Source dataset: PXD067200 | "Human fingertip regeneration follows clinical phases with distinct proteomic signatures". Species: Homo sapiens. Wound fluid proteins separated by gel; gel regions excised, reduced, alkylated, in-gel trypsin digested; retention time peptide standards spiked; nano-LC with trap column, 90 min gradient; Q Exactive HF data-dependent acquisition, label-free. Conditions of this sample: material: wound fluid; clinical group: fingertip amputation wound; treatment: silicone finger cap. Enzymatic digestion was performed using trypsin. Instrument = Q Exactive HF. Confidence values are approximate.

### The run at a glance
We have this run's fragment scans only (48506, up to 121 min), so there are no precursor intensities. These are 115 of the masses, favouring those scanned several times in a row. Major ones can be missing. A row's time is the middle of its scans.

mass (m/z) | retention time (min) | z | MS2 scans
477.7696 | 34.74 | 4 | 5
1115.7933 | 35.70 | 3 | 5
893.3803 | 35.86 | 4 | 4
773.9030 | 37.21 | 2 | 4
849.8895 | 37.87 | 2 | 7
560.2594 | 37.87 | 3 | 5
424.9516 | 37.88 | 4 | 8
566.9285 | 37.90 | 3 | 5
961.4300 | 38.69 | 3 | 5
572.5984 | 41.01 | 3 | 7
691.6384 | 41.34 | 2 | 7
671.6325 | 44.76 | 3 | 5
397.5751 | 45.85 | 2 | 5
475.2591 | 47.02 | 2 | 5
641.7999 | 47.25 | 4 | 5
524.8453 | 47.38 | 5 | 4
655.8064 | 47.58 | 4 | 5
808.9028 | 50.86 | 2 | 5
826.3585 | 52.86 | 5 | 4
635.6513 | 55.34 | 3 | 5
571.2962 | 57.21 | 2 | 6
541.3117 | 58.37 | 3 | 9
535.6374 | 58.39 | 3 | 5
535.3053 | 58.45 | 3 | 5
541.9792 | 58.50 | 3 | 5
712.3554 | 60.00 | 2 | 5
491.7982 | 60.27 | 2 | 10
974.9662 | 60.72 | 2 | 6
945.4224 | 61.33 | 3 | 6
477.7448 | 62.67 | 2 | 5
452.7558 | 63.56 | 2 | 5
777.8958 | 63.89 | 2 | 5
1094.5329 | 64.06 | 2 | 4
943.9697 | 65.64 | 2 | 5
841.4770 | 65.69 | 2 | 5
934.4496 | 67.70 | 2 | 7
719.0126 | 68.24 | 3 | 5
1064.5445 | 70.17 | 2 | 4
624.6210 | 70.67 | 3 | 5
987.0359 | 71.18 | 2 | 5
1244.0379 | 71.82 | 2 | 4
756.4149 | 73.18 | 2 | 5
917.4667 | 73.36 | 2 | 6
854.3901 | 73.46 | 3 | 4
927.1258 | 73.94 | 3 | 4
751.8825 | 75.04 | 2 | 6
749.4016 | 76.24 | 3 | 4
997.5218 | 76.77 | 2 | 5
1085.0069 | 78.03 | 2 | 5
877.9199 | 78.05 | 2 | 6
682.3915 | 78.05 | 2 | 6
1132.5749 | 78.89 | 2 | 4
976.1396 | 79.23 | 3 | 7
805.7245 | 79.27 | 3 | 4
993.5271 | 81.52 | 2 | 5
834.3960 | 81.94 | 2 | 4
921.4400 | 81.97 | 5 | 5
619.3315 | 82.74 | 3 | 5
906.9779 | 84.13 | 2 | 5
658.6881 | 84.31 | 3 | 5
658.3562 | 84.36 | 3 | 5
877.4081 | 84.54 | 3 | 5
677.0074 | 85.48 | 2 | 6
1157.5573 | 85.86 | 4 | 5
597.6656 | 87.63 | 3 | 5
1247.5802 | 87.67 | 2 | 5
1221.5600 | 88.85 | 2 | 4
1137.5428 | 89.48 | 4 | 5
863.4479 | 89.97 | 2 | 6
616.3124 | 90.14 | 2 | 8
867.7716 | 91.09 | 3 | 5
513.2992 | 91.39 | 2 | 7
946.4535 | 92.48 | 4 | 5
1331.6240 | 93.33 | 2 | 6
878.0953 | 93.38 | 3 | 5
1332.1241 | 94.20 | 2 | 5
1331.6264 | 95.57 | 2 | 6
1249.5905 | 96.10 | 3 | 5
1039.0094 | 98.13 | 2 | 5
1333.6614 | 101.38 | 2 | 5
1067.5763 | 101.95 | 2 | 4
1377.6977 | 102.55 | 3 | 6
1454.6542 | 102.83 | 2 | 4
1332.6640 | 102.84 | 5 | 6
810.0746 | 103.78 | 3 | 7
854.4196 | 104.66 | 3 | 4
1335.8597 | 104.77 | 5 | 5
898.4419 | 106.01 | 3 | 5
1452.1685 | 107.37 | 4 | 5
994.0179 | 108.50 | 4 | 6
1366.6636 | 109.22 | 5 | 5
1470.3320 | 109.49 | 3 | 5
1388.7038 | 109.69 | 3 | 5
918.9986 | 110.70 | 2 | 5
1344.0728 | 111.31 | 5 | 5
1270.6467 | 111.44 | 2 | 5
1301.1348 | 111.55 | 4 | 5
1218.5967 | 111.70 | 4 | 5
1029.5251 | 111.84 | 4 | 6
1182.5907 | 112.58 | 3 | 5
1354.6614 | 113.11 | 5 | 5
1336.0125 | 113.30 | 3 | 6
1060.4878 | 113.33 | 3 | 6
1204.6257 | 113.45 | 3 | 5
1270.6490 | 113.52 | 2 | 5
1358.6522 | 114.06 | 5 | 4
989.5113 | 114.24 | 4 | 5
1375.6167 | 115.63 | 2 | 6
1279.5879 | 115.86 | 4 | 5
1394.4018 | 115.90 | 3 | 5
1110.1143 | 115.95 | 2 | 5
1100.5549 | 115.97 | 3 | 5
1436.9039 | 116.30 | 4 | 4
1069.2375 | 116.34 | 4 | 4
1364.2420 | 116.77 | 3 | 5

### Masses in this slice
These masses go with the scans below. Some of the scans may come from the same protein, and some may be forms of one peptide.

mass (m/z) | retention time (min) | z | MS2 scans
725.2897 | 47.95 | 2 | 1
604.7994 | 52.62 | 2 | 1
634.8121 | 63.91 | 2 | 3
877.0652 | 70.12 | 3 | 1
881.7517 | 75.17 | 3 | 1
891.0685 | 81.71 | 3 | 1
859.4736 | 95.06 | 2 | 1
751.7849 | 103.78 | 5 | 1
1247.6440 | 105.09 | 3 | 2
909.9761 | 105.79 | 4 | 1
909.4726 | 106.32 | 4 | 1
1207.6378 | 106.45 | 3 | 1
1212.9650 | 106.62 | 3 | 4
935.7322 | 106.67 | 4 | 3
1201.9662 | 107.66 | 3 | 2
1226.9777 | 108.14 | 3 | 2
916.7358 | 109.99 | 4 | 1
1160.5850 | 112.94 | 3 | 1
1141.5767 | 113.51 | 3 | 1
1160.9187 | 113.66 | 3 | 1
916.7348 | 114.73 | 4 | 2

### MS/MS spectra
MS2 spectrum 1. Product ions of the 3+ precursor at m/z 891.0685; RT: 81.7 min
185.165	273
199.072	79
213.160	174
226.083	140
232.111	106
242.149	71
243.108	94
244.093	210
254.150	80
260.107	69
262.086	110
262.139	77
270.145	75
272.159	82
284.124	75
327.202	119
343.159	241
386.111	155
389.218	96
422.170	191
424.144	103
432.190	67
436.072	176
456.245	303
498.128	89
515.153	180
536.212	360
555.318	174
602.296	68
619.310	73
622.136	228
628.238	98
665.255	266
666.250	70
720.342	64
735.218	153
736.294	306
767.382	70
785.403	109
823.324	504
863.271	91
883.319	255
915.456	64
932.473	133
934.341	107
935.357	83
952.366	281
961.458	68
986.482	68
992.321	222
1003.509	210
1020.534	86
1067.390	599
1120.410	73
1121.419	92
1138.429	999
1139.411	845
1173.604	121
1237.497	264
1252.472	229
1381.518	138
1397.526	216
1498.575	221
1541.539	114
Peptide: LVNEVTEFAK(ac)TC(cam)VADESAENC(cam)DK
Estimated confidence: highly likely, 90%
Annotated peaks: 262.139 is y2 | 422.170 is y3 | 536.212 is y4 | 665.255 is y5 | 736.294 is y6 | 823.324 is y7 | 952.366 is y8 | 1067.390 is y9 | 1138.429 is y10 | 1237.497 is y11 | 1397.526 is y12 | 1498.575 is y13 | 213.160 is b2 | 327.202 is b3 | 456.245 is b4 | 555.318 is b5 | 785.403 is b7 | 932.473 is b8 | 1003.509 is b9 | 1173.604 is b10 | 767.382 is b13++ | 1120.410 is y10-H2O | 986.482 is b9-NH3 | 185.165 is a2 | 226.083 is internal NE-H2O | 232.111 is internal C(cam)V-CO | 242.149 is internal AK(ac) | 244.093 is internal NE | 254.150 is internal K(ac)T-H2O | 260.107 is internal C(cam)V | 262.086 is internal TC(cam) | 272.159 is internal K(ac)T | 343.159 is internal VNE | 389.218 is internal FAK(ac) | 432.190 is internal K(ac)TC(cam) | 1121.419 is y10-H2O isotope

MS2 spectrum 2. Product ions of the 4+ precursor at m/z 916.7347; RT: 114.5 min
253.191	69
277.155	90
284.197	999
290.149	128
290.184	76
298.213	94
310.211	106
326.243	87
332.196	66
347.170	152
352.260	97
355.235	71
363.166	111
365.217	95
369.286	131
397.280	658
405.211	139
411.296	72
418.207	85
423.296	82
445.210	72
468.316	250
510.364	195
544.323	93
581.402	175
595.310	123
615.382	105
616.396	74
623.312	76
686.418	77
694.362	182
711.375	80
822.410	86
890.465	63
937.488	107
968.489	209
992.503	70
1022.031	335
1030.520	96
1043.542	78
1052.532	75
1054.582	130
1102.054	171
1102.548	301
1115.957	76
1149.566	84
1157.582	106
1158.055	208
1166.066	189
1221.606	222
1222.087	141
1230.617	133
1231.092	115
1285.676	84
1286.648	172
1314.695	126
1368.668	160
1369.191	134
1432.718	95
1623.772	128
Peptide: ALVLIAFAQYLQQC(cam)PFEDHVK(carb)LVNEVTEFAK
Estimated confidence: less likely, 30%
Annotated peaks: 365.217 is y3 | 595.310 is y5 | 1231.092 is y20++ | 284.197 is b3 | 397.280 is b4 | 510.364 is b5 | 581.402 is b6 | 1314.695 is b22++ | 1158.055 is y19-H2O++ | 1222.087 is y20-H2O++ | 369.286 is a4 | 290.149 is internal AFA | 298.213 is internal LIA | 326.243 is internal LVL | 332.196 is internal IAF | 347.170 is internal FAQ | 363.166 is internal AQY | 405.211 is internal QYL | 418.207 is internal AFAQ

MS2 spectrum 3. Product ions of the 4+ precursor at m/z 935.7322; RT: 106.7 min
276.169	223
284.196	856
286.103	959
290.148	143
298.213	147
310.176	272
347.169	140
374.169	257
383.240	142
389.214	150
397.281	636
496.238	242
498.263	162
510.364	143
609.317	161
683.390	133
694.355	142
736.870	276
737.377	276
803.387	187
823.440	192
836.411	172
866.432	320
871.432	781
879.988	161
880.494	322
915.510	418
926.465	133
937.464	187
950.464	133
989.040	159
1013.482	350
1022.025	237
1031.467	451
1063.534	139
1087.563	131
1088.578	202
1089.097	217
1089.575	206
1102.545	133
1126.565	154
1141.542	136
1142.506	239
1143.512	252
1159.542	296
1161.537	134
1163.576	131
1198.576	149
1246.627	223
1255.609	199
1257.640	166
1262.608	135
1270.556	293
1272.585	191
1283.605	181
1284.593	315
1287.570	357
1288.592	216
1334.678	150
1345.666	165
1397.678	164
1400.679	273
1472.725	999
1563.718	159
Peptide: FKDLGEENFK(me3)ALVLIAFAQYLQQC(cam)PFEDHVK
Estimated confidence: less likely, 30%
Annotated peaks: 383.240 is y3 | 498.263 is y4 | 871.432 is y7 | 1031.467 is y8 | 1159.542 is y9 | 1287.570 is y10 | 1400.679 is y11 | 1563.718 is y12 | 276.169 is b2 | 880.494 is b15++ | 1089.097 is b19++ | 1142.506 is y9-NH3 | 1270.556 is y10-NH3 | 374.169 is b3-NH3 | 284.196 is internal ALV | 290.148 is internal AFA | 298.213 is internal LIA | 347.169 is internal FAQ | 397.281 is internal ALVL | 1143.512 is y9-NH3 isotope

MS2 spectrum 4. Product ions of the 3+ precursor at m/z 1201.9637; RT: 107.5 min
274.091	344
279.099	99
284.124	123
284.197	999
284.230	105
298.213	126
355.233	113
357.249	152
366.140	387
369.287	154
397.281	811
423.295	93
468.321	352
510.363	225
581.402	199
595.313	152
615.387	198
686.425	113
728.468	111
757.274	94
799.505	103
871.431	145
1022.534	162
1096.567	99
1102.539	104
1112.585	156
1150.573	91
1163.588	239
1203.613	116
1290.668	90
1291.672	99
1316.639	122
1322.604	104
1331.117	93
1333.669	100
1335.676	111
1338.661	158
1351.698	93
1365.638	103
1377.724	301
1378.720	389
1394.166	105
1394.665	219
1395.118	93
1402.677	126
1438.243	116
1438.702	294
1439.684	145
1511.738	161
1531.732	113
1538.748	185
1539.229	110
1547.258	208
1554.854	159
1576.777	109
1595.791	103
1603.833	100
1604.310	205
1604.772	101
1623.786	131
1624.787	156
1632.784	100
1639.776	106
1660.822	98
Peptide: ALVLIAFAQYLQQC(cam)PFEDHVKLVN(-nh3)EVTEFAK
Estimated confidence: less likely, 15%
Could also be: ALVLIAFAQYLQ(-nh3)QC(cam)PFEDHVKLVNEVTEFAK, less likely, 5%; ALVLIAFAQYLQQ(-nh3)C(cam)PFEDHVKLVNEVTEFAK, less likely, 5%; ALVLIAFAQ(-nh3)YLQQC(cam)PFEDHVKLVNEVTEFAK, less likely, 5%
Annotated peaks (top candidate): 595.313 is y5 | 1438.702 is y24++ | 1604.310 is y27++ | 1660.822 is y28++ | 284.197 is b3 | 397.281 is b4 | 510.363 is b5 | 581.402 is b6 | 728.468 is b7 | 799.505 is b8 | 1394.166 is y23-H2O++ | 1394.665 is y23-NH3++ | 1538.748 is y26-H2O++ | 1539.229 is y26-NH3++ | 1595.791 is y27-NH3++ | 1163.588 is b20-H2O++ | 369.287 is a4 | 298.213 is internal LIA

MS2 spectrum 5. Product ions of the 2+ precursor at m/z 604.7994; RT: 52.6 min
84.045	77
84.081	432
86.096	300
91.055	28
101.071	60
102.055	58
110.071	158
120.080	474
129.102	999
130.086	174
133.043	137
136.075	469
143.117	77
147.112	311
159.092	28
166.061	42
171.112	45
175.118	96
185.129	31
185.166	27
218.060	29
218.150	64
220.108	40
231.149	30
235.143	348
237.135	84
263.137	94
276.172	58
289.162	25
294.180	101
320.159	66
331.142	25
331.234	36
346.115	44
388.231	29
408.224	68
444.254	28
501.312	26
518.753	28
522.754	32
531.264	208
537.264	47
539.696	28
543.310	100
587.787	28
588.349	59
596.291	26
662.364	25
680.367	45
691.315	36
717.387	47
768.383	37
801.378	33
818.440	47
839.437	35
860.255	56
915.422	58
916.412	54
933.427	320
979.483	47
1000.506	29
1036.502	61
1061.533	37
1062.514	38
Peptide: FKD(-h2o)LGEENFK
Estimated confidence: more likely than not, 70%
Could also be: FKDLGE(-h2o)ENFK, less likely, 15%
Annotated peaks (top candidate): 147.112 is y1 | 294.180 is y2 | 408.224 is y3 | 537.264 is y4 | 933.427 is y8 | 1061.533 is y9 | 531.264 is y9++ | 276.172 is b2 | 801.378 is b7 | 915.422 is b8 | 129.102 is y1-H2O | 130.086 is y1-NH3 | 916.412 is y8-NH3 | 522.754 is y9-NH3++ | 596.291 is parent-NH3++ | 84.045 is E-H2O immonium | 84.081 is K-NH3 immonium | 86.096 is L/I immonium | 102.055 is E immonium | 120.080 is F immonium

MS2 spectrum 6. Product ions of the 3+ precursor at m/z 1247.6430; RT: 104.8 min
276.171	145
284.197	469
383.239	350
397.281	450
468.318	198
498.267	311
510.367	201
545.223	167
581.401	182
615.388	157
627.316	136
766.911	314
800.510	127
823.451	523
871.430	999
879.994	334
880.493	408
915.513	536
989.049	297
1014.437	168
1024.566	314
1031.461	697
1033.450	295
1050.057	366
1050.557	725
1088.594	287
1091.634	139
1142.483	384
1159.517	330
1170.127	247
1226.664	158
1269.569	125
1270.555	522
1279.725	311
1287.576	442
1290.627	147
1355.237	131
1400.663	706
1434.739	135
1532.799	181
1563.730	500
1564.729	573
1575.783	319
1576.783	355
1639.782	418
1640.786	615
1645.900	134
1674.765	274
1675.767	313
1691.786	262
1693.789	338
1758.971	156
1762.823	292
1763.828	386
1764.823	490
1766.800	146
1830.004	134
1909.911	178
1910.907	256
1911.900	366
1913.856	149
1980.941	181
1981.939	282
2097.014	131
Peptide: FKDLGEENFK(carb)ALVLIAFAQYLQQC(cam)PFEDHVK
Estimated confidence: less likely, 30%
Could also be: FK(carb)DLGEENFKALVLIAFAQYLQQC(cam)PFEDHVK, less likely, 10%
Annotated peaks (top candidate): 383.239 is y3 | 498.267 is y4 | 627.316 is y5 | 871.430 is y7 | 1031.461 is y8 | 1159.517 is y9 | 1287.576 is y10 | 1400.663 is y11 | 1563.730 is y12 | 1691.786 is y13 | 1762.823 is y14 | 1980.941 is y16 | 276.171 is b2 | 1014.437 is y8-NH3 | 1142.483 is y9-NH3 | 1269.569 is y10-H2O | 1270.555 is y10-NH3 | 1674.765 is y13-NH3 | 284.197 is internal ALV | 397.281 is internal ALVL | 1564.729 is y12 isotope | 1675.767 is y13-NH3 isotope | 1763.828 is y14 isotope | 1764.823 is y14 2nd isotope | 1981.939 is y16 isotope

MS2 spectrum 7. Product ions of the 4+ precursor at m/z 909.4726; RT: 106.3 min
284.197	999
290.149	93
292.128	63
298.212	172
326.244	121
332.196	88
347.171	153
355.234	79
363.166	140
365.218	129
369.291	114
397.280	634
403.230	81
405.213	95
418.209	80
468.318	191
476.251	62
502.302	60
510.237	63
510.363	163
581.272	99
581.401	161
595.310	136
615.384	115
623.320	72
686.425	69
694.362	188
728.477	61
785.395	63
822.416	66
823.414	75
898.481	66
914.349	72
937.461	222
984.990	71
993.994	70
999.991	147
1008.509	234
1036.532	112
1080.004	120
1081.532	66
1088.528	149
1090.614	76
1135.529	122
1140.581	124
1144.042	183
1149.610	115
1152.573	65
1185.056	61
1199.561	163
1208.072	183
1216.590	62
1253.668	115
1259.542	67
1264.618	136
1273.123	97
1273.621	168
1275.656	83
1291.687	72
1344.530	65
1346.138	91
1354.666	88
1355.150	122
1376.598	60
Peptide: ALVLIAFAQYLQQC(cam)PFE(me)DHVKLVNEVTEFAK
Estimated confidence: about even, 50%
Could also be: ALVLIAFAQYLQQC(cam)PFED(me)HVKLVNEVTEFAK, less likely, 25%; ALVLIAFAQYLQQC(cam)PFEDHVK(me)LVNEVTEFAK, less likely, 10%
Annotated peaks (top candidate): 365.218 is y3 | 595.310 is y5 | 823.414 is y7 | 937.461 is y8 | 1036.532 is y9 | 1149.610 is y10 | 1008.509 is y17++ | 1088.528 is y18++ | 1152.573 is y19++ | 1216.590 is y20++ | 1273.123 is y21++ | 1354.666 is y22++ | 284.197 is b3 | 397.280 is b4 | 510.363 is b5 | 581.401 is b6 | 728.477 is b7 | 1090.614 is b10 | 476.251 is y4-H2O | 1144.042 is y19-NH3++ | 1208.072 is y20-NH3++ | 1264.618 is y21-NH3++ | 1346.138 is y22-NH3++ | 1291.687 is b22-NH3++ | 290.149 is internal AFA | 292.128 is internal QY | 298.212 is internal LIA | 326.244 is internal LVL | 332.196 is internal IAF | 347.171 is internal FAQ | 363.166 is internal AQY | 403.230 is internal IAFA | 405.213 is internal QYL | 418.209 is internal AFAQ | 510.237 is internal FAQY | 1273.621 is y21++ isotope

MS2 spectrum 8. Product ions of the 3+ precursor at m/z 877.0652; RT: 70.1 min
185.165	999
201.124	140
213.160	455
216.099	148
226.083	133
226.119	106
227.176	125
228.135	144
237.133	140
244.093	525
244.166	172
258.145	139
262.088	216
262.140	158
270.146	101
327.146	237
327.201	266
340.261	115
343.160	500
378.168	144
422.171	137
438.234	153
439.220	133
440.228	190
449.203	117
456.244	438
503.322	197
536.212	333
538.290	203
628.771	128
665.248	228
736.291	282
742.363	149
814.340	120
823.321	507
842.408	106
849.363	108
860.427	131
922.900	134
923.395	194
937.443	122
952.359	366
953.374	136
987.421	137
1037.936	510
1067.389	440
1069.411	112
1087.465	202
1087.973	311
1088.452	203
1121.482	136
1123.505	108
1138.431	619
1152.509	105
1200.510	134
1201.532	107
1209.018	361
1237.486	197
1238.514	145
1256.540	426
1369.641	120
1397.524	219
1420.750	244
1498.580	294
Compared with scan 1, the neutral mass is about 42.01 Da lighter. Shared peaks include scan 1's y6, y7, y8, y9, y10, y11, y12 and y13.
Peptide: LVNEVTEFAKTC(cam)VADESAENC(cam)DK
Estimated confidence: almost certain, 99%
Annotated peaks: 262.140 is y2 | 422.171 is y3 | 536.212 is y4 | 665.248 is y5 | 736.291 is y6 | 823.321 is y7 | 952.359 is y8 | 1067.389 is y9 | 1138.431 is y10 | 1237.486 is y11 | 1397.524 is y12 | 1498.580 is y13 | 849.363 is y15++ | 922.900 is y16++ | 987.421 is y17++ | 1037.936 is y18++ | 1087.465 is y19++ | 1209.018 is y21++ | 213.160 is b2 | 327.201 is b3 | 456.244 is b4 | 1200.510 is y21-NH3++ | 438.234 is b4-H2O | 439.220 is b4-NH3 | 538.290 is b5-NH3 | 185.165 is a2 | 201.124 is internal VT | 216.099 is internal NE-CO | 226.083 is internal NE-H2O | 244.093 is internal NE | 262.088 is internal TC(cam) | 343.160 is internal VNE | 378.168 is internal TEF | 449.203 is internal TEFA | 923.395 is y16++ isotope | 1087.973 is y19++ isotope

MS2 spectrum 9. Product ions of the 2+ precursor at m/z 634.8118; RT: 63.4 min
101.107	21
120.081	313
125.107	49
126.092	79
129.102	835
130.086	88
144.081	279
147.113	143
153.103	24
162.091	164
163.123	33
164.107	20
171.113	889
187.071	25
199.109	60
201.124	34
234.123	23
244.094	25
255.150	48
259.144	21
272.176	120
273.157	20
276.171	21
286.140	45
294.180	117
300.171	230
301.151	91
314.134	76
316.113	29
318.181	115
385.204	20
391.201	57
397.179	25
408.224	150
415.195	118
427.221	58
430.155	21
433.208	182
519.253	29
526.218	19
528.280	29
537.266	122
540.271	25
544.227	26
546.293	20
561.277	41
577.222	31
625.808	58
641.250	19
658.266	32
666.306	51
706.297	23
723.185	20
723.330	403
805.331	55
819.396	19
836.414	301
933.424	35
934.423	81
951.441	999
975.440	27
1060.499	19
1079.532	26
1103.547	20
Peptide: (ac)-FKDLGEENFK
Estimated confidence: more likely than not, 70%
Could also be: FK(ac)DLGEENFK, less likely, 15%
Annotated peaks (top candidate): 147.113 is y1 | 294.180 is y2 | 408.224 is y3 | 537.266 is y4 | 666.306 is y5 | 723.330 is y6 | 836.414 is y7 | 951.441 is y8 | 1079.532 is y9 | 540.271 is y9++ | 318.181 is b2 | 433.208 is b3 | 546.293 is b4 | 975.440 is b8 | 129.102 is y1-H2O | 130.086 is y1-NH3 | 276.171 is y2-H2O | 391.201 is y3-NH3 | 519.253 is y4-H2O | 706.297 is y6-NH3 | 933.424 is y8-H2O | 934.423 is y8-NH3 | 300.171 is b2-H2O | 301.151 is b2-NH3 | 415.195 is b3-H2O | 528.280 is b4-H2O | 162.091 is a1 | 625.808 is parent-H2O++ | 171.113 is internal LG | 187.071 is internal GE | 244.094 is internal EN | 286.140 is internal DLG | 316.113 is internal GEE | 430.155 is internal GEEN | 101.107 is K immonium | 120.081 is F immonium

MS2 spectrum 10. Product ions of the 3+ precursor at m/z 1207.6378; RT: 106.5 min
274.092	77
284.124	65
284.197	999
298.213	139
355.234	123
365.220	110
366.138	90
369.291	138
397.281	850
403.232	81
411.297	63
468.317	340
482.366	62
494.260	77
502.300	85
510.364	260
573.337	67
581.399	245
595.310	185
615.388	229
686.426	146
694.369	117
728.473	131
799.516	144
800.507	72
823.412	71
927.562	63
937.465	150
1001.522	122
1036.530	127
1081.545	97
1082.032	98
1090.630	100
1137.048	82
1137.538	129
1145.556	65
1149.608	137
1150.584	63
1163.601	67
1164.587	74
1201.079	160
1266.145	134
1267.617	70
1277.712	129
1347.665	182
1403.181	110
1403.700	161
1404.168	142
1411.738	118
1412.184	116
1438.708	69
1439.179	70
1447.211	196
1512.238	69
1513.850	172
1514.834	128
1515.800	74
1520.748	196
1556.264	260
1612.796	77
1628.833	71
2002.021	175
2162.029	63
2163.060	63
Peptide: ALVLIAFAQYLQQC(cam)PFEDHVKLVNEVTEFAK
Estimated confidence: almost certain, 99%
Annotated peaks: 365.220 is y3 | 494.260 is y4 | 595.310 is y5 | 694.369 is y6 | 823.412 is y7 | 937.465 is y8 | 1036.530 is y9 | 1149.608 is y10 | 1277.712 is y11 | 1513.850 is y13 | 1628.833 is y14 | 2002.021 is y17 | 1001.522 is y17++ | 2162.029 is y18 | 1081.545 is y18++ | 1145.556 is y19++ | 1266.145 is y21++ | 1347.665 is y22++ | 1447.211 is y24++ | 1520.748 is y25++ | 1556.264 is y26++ | 1612.796 is y27++ | 284.197 is b3 | 397.281 is b4 | 510.364 is b5 | 581.399 is b6 | 728.473 is b7 | 799.516 is b8 | 927.562 is b9 | 1090.630 is b10 | 1137.048 is y19-NH3++ | 1201.079 is y20-NH3++ | 1403.181 is y23-NH3++ | 1438.708 is y24-NH3++ | 1512.238 is y25-NH3++ | 1163.601 is b20-H2O++ | 298.213 is internal LIA | 403.232 is internal IAFA

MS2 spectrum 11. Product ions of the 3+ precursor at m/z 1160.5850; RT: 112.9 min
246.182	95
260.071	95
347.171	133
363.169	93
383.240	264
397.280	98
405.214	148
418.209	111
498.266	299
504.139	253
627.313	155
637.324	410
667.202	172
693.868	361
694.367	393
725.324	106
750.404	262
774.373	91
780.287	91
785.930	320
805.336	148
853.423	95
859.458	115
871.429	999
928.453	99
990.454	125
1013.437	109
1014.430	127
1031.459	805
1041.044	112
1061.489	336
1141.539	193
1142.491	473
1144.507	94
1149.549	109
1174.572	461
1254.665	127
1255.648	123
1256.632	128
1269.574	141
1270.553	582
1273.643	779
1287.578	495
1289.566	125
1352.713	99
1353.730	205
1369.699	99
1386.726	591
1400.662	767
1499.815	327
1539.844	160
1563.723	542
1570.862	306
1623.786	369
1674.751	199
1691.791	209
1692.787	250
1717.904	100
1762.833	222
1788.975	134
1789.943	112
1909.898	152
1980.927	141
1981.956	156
Peptide: DLGEENFK(cam)ALVLIAFAQYLQQC(cam)PFEDHVK
Estimated confidence: highly likely, 85%
Annotated peaks: 246.182 is y2 | 383.240 is y3 | 498.266 is y4 | 627.313 is y5 | 774.373 is y6 | 871.429 is y7 | 1031.459 is y8 | 1287.578 is y10 | 1400.662 is y11 | 1563.723 is y12 | 1691.791 is y13 | 1762.833 is y14 | 1909.898 is y15 | 1980.927 is y16 | 805.336 is b7 | 990.454 is b8 | 1061.489 is b9 | 1174.572 is b10 | 1273.643 is b11 | 637.324 is b11++ | 1386.726 is b12 | 693.868 is b12++ | 1499.815 is b13 | 750.404 is b13++ | 1570.862 is b14 | 785.930 is b14++ | 1717.904 is b15 | 859.458 is b15++ | 1788.975 is b16 | 853.423 is y7-H2O | 1013.437 is y8-H2O | 1014.430 is y8-NH3 | 1142.491 is y9-NH3 | 1269.574 is y10-H2O | 1270.553 is y10-NH3 | 1674.751 is y13-NH3 | 1256.632 is b11-NH3 | 1369.699 is b12-NH3 | 347.171 is internal FAQ | 363.169 is internal AQY | 397.280 is internal ALVL | 405.214 is internal QYL | 418.209 is internal AFAQ | 725.324 is internal PFEDHV | 694.367 is b12++ isotope | 1692.787 is y13 isotope

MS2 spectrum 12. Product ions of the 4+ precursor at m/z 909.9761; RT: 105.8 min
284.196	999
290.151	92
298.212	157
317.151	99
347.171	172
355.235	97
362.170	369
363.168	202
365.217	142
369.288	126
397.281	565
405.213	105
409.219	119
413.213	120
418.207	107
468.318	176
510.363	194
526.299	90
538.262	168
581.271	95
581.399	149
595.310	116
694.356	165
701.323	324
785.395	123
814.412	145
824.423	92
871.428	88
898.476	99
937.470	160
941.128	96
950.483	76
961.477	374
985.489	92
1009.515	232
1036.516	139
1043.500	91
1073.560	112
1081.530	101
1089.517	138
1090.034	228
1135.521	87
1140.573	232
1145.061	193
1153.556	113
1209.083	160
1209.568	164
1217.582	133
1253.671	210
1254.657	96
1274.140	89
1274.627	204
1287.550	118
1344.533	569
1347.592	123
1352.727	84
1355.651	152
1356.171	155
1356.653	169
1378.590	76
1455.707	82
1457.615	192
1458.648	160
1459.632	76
Peptide: ALVLIAFAQYLQQC(cam)PFEDH(ox)VKLVNEVTEFAK
Estimated confidence: about even, 40%
Could also be: ALVLIAFAQYLQQC(cam)P(ox)FEDHVKLVNEVTEFAK, less likely, 25%
Annotated peaks (top candidate): 365.217 is y3 | 595.310 is y5 | 937.470 is y8 | 1036.516 is y9 | 1009.515 is y17++ | 1089.517 is y18++ | 1153.556 is y19++ | 1217.582 is y20++ | 1274.140 is y21++ | 1355.651 is y22++ | 284.196 is b3 | 397.281 is b4 | 510.363 is b5 | 581.399 is b6 | 1140.573 is b29+++ | 814.412 is y14-NH3++ | 1145.061 is y19-NH3++ | 1209.083 is y20-NH3++ | 290.151 is internal AFA | 298.212 is internal LIA | 347.171 is internal FAQ | 363.168 is internal AQY | 405.213 is internal QYL | 418.207 is internal AFAQ

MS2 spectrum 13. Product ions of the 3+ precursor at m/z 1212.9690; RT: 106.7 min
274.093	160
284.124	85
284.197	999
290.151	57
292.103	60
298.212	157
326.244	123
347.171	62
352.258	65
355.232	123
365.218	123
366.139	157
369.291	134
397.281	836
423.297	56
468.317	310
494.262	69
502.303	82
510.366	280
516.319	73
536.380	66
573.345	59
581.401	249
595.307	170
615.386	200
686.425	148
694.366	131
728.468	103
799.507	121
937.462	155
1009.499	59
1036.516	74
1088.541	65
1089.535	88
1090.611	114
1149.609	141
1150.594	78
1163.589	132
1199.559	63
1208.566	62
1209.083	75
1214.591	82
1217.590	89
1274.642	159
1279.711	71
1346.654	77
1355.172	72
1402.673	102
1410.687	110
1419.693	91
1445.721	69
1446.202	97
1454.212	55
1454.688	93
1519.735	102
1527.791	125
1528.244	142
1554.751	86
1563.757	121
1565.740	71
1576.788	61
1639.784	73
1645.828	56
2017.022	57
Peptide: ALVLIAFAQYLQQC(cam)PFEDH(ox)VKLVNEVTEFAK
Estimated confidence: about even, 45%
Could also be: ALVLIAFAQYLQQC(cam)P(ox)FEDHVKLVNEVTEFAK, less likely, 30%
Annotated peaks (top candidate): 365.218 is y3 | 494.262 is y4 | 595.307 is y5 | 694.366 is y6 | 937.462 is y8 | 1036.516 is y9 | 1149.609 is y10 | 1009.499 is y17++ | 1089.535 is y18++ | 1217.590 is y20++ | 1419.693 is y23++ | 284.197 is b3 | 397.281 is b4 | 510.366 is b5 | 581.401 is b6 | 728.468 is b7 | 799.507 is b8 | 1208.566 is y20-H2O++ | 1209.083 is y20-NH3++ | 1346.654 is y22-H2O++ | 1410.687 is y23-H2O++ | 1446.202 is y24-H2O++ | 1519.735 is y25-H2O++ | 290.151 is internal AFA | 298.212 is internal LIA | 326.244 is internal LVL | 347.171 is internal FAQ

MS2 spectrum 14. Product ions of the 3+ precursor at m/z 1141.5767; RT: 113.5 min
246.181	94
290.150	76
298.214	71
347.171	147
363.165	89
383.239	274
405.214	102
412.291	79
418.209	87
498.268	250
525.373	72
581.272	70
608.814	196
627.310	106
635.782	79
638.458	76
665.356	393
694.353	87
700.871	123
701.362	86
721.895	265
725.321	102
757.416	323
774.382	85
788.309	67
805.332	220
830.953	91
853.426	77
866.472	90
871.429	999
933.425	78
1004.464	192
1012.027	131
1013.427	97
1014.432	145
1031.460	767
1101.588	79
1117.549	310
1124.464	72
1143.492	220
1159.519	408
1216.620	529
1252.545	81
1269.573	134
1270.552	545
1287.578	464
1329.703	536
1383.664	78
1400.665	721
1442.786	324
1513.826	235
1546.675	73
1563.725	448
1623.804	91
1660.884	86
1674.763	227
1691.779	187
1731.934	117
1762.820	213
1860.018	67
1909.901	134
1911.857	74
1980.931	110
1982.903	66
Relative to scan 11, the neutral mass is about 57.02 Da lighter. Recurring here: scan 11's y8, y10, y11, y12, y13, y14, y15 and y16. Shifted by that mass, divided by the ion's charge: scan 11's b8 to 933.425, b9 to 1004.464, b10 to 1117.549, b11 to 1216.620, b11++ to 608.814.
Peptide: DLGEENFKALVLIAFAQYLQQC(cam)PFEDHVK
Estimated confidence: almost certain, 98%
Annotated peaks: 246.181 is y2 | 383.239 is y3 | 498.268 is y4 | 627.310 is y5 | 774.382 is y6 | 871.429 is y7 | 1031.460 is y8 | 1159.519 is y9 | 1287.578 is y10 | 1400.665 is y11 | 1563.725 is y12 | 1691.779 is y13 | 1762.820 is y14 | 1909.901 is y15 | 1980.931 is y16 | 805.332 is b7 | 933.425 is b8 | 1004.464 is b9 | 1117.549 is b10 | 1216.620 is b11 | 608.814 is b11++ | 1329.703 is b12 | 665.356 is b12++ | 1442.786 is b13 | 721.895 is b13++ | 1513.826 is b14 | 757.416 is b14++ | 1660.884 is b15 | 830.953 is b15++ | 1731.934 is b16 | 866.472 is b16++ | 1012.027 is b18++ | 853.426 is y7-H2O | 1014.432 is y8-NH3 | 1269.573 is y10-H2O | 1270.552 is y10-NH3 | 635.782 is y10-NH3++ | 1674.763 is y13-NH3 | 788.309 is b7-NH3 | 290.150 is internal AFA | 298.214 is internal LIA | 347.171 is internal FAQ | 363.165 is internal AQY | 405.214 is internal QYL | 412.291 is internal KALV | 418.209 is internal AFAQ | 725.321 is internal PFEDHV

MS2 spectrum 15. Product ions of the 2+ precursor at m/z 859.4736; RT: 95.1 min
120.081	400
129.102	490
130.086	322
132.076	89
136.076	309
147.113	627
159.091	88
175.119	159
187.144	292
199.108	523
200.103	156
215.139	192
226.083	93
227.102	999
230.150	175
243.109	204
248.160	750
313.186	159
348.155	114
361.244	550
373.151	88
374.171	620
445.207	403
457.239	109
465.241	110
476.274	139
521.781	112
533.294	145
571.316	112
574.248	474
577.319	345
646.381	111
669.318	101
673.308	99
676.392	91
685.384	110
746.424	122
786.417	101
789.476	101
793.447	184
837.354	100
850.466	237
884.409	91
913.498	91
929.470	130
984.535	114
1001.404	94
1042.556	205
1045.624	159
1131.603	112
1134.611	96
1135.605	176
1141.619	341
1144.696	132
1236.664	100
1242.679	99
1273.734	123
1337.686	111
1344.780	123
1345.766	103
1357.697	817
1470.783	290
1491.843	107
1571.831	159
Peptide: KDGQVIISGSGVTIESK
Estimated confidence: less likely, 20%
Could also be: MQLLKGGQILC(cam)DLTK, less likely, 10%
Annotated peaks (top candidate): 147.113 is y1 | 476.274 is y4 | 577.319 is y5 | 676.392 is y6 | 1042.556 is b11 | 521.781 is b11++ | 1141.619 is b12 | 571.316 is b12++ | 1242.679 is b13 | 1571.831 is b16 | 786.417 is b16++ | 129.102 is y1-H2O | 130.086 is y1-NH3 | 227.102 is b2-NH3 | 850.466 is parent-H2O++
Another precursor seems to contribute: TLNQPDSQLQLTTGNGLFLSEGLK (3+), giving 215.139 is b2 | 457.239 is b4 | 533.294 is y5 | 646.381 is y6 | 669.318 is b6 | 793.447 is y7 | 884.409 is b8 | 1134.611 is y11

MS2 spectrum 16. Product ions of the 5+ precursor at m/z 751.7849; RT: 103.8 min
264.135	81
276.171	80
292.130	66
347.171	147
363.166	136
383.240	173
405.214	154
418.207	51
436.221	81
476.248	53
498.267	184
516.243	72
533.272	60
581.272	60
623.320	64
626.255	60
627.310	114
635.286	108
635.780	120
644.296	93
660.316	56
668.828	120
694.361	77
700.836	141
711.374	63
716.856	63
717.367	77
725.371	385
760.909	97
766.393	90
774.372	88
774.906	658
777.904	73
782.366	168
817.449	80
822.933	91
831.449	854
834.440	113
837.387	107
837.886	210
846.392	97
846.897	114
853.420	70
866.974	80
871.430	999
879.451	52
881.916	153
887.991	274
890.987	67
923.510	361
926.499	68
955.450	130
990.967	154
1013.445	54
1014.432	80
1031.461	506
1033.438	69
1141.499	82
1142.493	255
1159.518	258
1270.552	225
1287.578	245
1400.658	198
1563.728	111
Peptide: FKDLGEENFK(cam)ALVLIAFAQYLQQC(cam)PFEDHVK
Estimated confidence: about even, 40%
Could also be: FKDLGE(cam)ENFKALVLIAFAQYLQQC(cam)PFEDHVK, less likely, 5%; FKDLGEE(cam)NFKALVLIAFAQYLQQC(cam)PFEDHVK, less likely, 5%; FKD(cam)LGEENFKALVLIAFAQYLQQC(cam)PFEDHVK, less likely, 5%
Annotated peaks (top candidate): 383.240 is y3 | 498.267 is y4 | 627.310 is y5 | 774.372 is y6 | 871.430 is y7 | 436.221 is y7++ | 1031.461 is y8 | 1159.518 is y9 | 1287.578 is y10 | 644.296 is y10++ | 1400.658 is y11 | 700.836 is y11++ | 1563.728 is y12 | 782.366 is y12++ | 846.392 is y13++ | 881.916 is y14++ | 955.450 is y15++ | 990.967 is y16++ | 276.171 is b2 | 668.828 is b11++ | 725.371 is b12++ | 774.906 is b13++ | 831.449 is b14++ | 887.991 is b15++ | 923.510 is b16++ | 853.420 is y7-H2O | 1013.445 is y8-H2O | 1014.432 is y8-NH3 | 1141.499 is y9-H2O | 1142.493 is y9-NH3 | 1270.552 is y10-NH3 | 635.286 is y10-H2O++ | 635.780 is y10-NH3++ | 837.387 is y13-H2O++ | 837.886 is y13-NH3++ | 660.316 is b11-NH3++ | 716.856 is b12-NH3++ | 766.393 is b13-NH3++ | 822.933 is b14-NH3++ | 264.135 is internal QY-CO | 292.130 is internal QY | 347.171 is internal FAQ | 363.166 is internal AQY | 405.214 is internal QYL | 418.207 is internal AFAQ | 476.248 is internal AQYL | 533.272 is internal QYLQ | 626.255 is internal PFEDH | 846.897 is y13++ isotope

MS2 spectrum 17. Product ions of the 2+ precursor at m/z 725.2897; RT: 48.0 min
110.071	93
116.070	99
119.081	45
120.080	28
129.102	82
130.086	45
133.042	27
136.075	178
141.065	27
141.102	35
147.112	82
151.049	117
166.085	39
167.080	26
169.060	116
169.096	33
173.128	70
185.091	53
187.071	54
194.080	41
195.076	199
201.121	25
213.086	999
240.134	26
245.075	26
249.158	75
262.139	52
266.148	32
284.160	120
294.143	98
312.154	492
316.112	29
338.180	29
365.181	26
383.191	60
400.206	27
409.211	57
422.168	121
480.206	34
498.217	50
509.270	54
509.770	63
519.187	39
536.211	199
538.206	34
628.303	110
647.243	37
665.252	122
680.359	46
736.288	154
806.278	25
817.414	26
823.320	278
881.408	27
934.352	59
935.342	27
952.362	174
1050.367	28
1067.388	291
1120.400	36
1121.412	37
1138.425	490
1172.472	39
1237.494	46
Peptide: no peptide assigned

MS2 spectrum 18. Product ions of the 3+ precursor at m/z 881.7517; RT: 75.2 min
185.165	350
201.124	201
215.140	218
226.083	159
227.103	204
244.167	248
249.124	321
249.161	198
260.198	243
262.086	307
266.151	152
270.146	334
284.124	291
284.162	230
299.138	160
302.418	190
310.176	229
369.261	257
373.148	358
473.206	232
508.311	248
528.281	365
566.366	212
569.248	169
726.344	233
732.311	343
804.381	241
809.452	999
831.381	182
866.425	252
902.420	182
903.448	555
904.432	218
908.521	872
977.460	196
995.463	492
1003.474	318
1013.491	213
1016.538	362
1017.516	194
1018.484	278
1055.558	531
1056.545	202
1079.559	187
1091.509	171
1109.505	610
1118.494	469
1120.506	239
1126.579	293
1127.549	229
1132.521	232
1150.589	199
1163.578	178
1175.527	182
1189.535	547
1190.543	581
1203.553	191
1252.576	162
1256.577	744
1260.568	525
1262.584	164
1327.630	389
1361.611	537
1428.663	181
Peptide: N(deam)SLYLQMNSLKTEDTAVYYC(cam)AR isolated at M+2
Estimated confidence: less likely, 35%
Could also be: NSLYLQMNSLKTEDTAVYYC(cam)AR isolated at M+3, less likely, 25%; NSLYLQMN(deam)SLKTEDTAVYYC(cam)AR isolated at M+2, less likely, 25%; NSLYLQ(deam)MNSLKTEDTAVYYC(cam)AR isolated at M+2, less likely, 5%
Annotated peaks (top candidate): 569.248 is y4 | 732.311 is y5 | 831.381 is y6 | 902.420 is y7 | 1003.474 is y8 | 1118.494 is y9 | 1189.535 is b20-H2O++

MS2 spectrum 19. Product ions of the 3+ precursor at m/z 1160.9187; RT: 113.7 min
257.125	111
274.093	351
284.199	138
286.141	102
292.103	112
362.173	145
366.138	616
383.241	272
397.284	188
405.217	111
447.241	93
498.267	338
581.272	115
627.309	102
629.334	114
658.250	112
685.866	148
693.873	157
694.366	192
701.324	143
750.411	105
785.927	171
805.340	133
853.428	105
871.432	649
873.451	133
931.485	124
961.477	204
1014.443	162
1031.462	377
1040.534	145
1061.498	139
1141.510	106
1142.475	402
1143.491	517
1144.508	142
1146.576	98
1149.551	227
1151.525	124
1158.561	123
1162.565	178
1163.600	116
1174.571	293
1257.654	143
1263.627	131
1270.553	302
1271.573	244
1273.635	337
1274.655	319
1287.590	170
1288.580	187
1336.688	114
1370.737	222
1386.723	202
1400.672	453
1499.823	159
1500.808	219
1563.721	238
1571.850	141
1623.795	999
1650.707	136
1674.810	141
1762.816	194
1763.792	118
Peptide: DLGEENFK(cm)ALVLIAFAQYLQQC(cam)PFEDHVK
Estimated confidence: about even, 45%
Annotated peaks: 383.241 is y3 | 498.267 is y4 | 627.309 is y5 | 871.432 is y7 | 1031.462 is y8 | 1287.590 is y10 | 1400.672 is y11 | 1563.721 is y12 | 1762.816 is y14 | 286.141 is b3 | 805.340 is b7 | 694.366 is b12++ | 1500.808 is b13 | 1571.850 is b14 | 853.428 is y7-H2O | 1014.443 is y8-NH3 | 1141.510 is y9-H2O | 1142.475 is y9-NH3 | 1270.553 is y10-NH3 | 1674.810 is y28-NH3++ | 284.199 is internal ALV | 397.284 is internal ALVL | 405.217 is internal FK(cm)A

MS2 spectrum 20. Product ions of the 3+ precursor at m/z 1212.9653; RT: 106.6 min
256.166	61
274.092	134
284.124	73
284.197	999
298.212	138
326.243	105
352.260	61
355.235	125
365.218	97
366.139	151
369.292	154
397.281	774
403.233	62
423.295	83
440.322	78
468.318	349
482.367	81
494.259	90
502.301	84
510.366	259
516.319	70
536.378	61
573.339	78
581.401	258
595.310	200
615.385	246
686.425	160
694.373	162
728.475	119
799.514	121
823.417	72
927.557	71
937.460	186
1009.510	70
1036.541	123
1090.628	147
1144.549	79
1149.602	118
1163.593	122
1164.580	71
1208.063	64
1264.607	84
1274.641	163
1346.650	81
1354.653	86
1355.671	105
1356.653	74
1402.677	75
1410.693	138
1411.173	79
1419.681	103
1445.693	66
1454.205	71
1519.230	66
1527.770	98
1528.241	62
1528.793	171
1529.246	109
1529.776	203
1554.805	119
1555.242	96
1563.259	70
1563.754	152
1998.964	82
Peptide: ALVLIAFAQYLQQC(cam)PFEDH(ox)VKLVNEVTEFAK
Estimated confidence: about even, 45%
Could also be: ALVLIAFAQYLQQC(cam)P(ox)FEDHVKLVNEVTEFAK, less likely, 30%
Annotated peaks (top candidate): 365.218 is y3 | 494.259 is y4 | 595.310 is y5 | 694.373 is y6 | 823.417 is y7 | 937.460 is y8 | 1036.541 is y9 | 1149.602 is y10 | 1009.510 is y17++ | 1355.671 is y22++ | 1419.681 is y23++ | 284.197 is b3 | 397.281 is b4 | 510.366 is b5 | 581.401 is b6 | 728.475 is b7 | 799.514 is b8 | 927.557 is b9 | 1090.628 is b10 | 1144.549 is y19-H2O++ | 1346.650 is y22-H2O++ | 1410.693 is y23-H2O++ | 1411.173 is y23-NH3++ | 1555.242 is y26-H2O++ | 482.367 is a5 | 298.212 is internal LIA | 326.243 is internal LVL | 403.233 is internal IAFA | 440.322 is internal VKLV

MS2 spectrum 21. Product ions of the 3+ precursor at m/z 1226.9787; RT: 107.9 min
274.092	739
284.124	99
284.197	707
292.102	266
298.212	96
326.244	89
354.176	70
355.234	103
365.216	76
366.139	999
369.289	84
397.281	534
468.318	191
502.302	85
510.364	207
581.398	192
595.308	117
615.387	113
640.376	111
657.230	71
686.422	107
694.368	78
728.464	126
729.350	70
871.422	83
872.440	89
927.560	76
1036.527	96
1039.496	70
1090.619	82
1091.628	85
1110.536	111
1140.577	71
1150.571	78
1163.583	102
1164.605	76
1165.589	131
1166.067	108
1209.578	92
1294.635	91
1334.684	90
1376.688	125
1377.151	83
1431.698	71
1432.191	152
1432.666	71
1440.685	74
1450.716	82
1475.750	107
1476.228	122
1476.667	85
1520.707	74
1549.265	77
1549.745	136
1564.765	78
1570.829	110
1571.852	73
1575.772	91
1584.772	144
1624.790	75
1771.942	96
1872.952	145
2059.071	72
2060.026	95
Peptide: ALVLIAFAQYLQQC(cam)PFEDHVK(cm)LVNEVTEFAK
Estimated confidence: less likely, 35%
Annotated peaks: 365.216 is y3 | 595.308 is y5 | 694.368 is y6 | 1036.527 is y9 | 1571.852 is y13 | 2060.026 is y17 | 1110.536 is y18++ | 1376.688 is y22++ | 1440.685 is y23++ | 1476.228 is y24++ | 1549.745 is y25++ | 1165.589 is y29+++ | 284.197 is b3 | 397.281 is b4 | 510.364 is b5 | 581.398 is b6 | 728.464 is b7 | 927.560 is b9 | 1090.619 is b10 | 1166.067 is y19-NH3++ | 1431.698 is y23-H2O++ | 1432.191 is y23-NH3++ | 1163.583 is b20-H2O++ | 298.212 is internal LIA | 326.244 is internal LVL | 1091.628 is b10 isotope

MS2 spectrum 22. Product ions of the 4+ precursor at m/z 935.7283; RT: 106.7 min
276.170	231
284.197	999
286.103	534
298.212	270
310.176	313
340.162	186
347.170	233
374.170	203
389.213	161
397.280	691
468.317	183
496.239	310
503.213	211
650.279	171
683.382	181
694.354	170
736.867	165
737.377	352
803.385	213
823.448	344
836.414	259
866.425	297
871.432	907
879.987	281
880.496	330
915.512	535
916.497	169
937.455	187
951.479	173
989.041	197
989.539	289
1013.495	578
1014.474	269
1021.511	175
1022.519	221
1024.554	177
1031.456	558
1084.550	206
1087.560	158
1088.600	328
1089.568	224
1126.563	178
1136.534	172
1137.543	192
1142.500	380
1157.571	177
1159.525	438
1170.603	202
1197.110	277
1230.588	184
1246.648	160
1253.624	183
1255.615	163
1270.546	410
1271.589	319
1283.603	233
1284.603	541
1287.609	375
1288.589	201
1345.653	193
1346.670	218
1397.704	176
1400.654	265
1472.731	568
Peptide: FKDLGEENFK(ac)ALVLIAFAQYLQQC(cam)PFEDHVK
Estimated confidence: less likely, 20%
Could also be: FK(ac)DLGEENFKALVLIAFAQYLQQC(cam)PFEDHVK, less likely, 10%
Annotated peaks (top candidate): 871.432 is y7 | 1031.456 is y8 | 1159.525 is y9 | 1400.654 is y11 | 276.170 is b2 | 880.496 is b15++ | 989.539 is b17++ | 1170.603 is b20++ | 1142.500 is y9-NH3 | 1270.546 is y10-NH3 | 374.170 is b3-NH3 | 284.197 is internal ALV | 298.212 is internal LIA | 347.170 is internal FAQ | 397.280 is internal ALVL

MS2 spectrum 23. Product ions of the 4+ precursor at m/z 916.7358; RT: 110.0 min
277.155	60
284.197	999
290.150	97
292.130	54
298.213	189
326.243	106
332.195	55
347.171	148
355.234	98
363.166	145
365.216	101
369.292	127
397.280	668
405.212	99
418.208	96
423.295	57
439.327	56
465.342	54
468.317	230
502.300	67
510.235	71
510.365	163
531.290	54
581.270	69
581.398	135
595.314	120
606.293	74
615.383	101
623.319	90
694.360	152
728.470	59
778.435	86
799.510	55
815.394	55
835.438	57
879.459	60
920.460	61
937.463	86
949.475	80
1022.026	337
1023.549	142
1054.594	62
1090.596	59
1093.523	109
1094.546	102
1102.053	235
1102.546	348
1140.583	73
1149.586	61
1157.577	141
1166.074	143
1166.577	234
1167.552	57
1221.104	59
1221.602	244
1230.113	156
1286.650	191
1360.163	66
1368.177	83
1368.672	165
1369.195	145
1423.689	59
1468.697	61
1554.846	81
Peptide: no confident match

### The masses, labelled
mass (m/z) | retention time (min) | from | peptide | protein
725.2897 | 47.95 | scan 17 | unknown | -
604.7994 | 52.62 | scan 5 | FKD(-h2o)LGEENFK (site uncertain) | ALB
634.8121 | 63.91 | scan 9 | (ac)-FKDLGEENFK (site uncertain) | ALB
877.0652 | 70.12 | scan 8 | LVNEVTEFAKTC(cam)VADESAENC(cam)DK | ALB
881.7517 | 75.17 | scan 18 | N(deam)SLYLQMNSLKTEDTAVYYC(cam)AR isolated at M+2 (uncertain) | IGHV3-72
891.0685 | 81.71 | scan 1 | LVNEVTEFAK(ac)TC(cam)VADESAENC(cam)DK | ALB
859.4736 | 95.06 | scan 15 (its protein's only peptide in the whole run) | KDGQVIISGSGVTIESK (only a guess) | DSCAML1, if the peptide is right (rests on one peptide)
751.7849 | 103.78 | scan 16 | FKDLGEENFK(cam)ALVLIAFAQYLQQC(cam)PFEDHVK (only a guess) | ALB, if the peptide is right
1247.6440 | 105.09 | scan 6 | FKDLGEENFK(carb)ALVLIAFAQYLQQC(cam)PFEDHVK (only a guess) | ALB, if the peptide is right
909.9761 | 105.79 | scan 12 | ALVLIAFAQYLQQC(cam)PFEDH(ox)VKLVNEVTEFAK (only a guess) | ALB, if the peptide is right
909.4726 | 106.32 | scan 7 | ALVLIAFAQYLQQC(cam)PFE(me)DHVKLVNEVTEFAK (site uncertain) | ALB
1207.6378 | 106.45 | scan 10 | ALVLIAFAQYLQQC(cam)PFEDHVKLVNEVTEFAK | ALB
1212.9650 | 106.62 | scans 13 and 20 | ALVLIAFAQYLQQC(cam)PFEDH(ox)VKLVNEVTEFAK (only a guess) | ALB, if the peptide is right
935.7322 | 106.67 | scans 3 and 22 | FKDLGEENFK(me3)ALVLIAFAQYLQQC(cam)PFEDHVK (only a guess) | ALB, if the peptide is right
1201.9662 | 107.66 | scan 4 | ALVLIAFAQYLQQC(cam)PFEDHVKLVN(-nh3)EVTEFAK (only a guess) | ALB, if the peptide is right
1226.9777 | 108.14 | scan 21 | ALVLIAFAQYLQQC(cam)PFEDHVK(cm)LVNEVTEFAK (only a guess) | ALB, if the peptide is right
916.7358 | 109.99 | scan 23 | unknown | -
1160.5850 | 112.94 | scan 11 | DLGEENFK(cam)ALVLIAFAQYLQQC(cam)PFEDHVK | ALB
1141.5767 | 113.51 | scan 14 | DLGEENFKALVLIAFAQYLQQC(cam)PFEDHVK | ALB
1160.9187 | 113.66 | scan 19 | DLGEENFK(cm)ALVLIAFAQYLQQC(cam)PFEDHVK (only a guess) | ALB, if the peptide is right
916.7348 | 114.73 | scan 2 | ALVLIAFAQYLQQC(cam)PFEDHVK(carb)LVNEVTEFAK (only a guess) | ALB, if the peptide is right

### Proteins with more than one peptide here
- Scans 1, 5, 7, 8, 9, 10, 11 and 14: 4 peptides of Albumin (ALB, P02768). These scans cover residues 35-88 of its 609 residues. Scans 2, 3, 4, 6, 12, 13, 16, 19, 20, 21 and 22 may belong here too.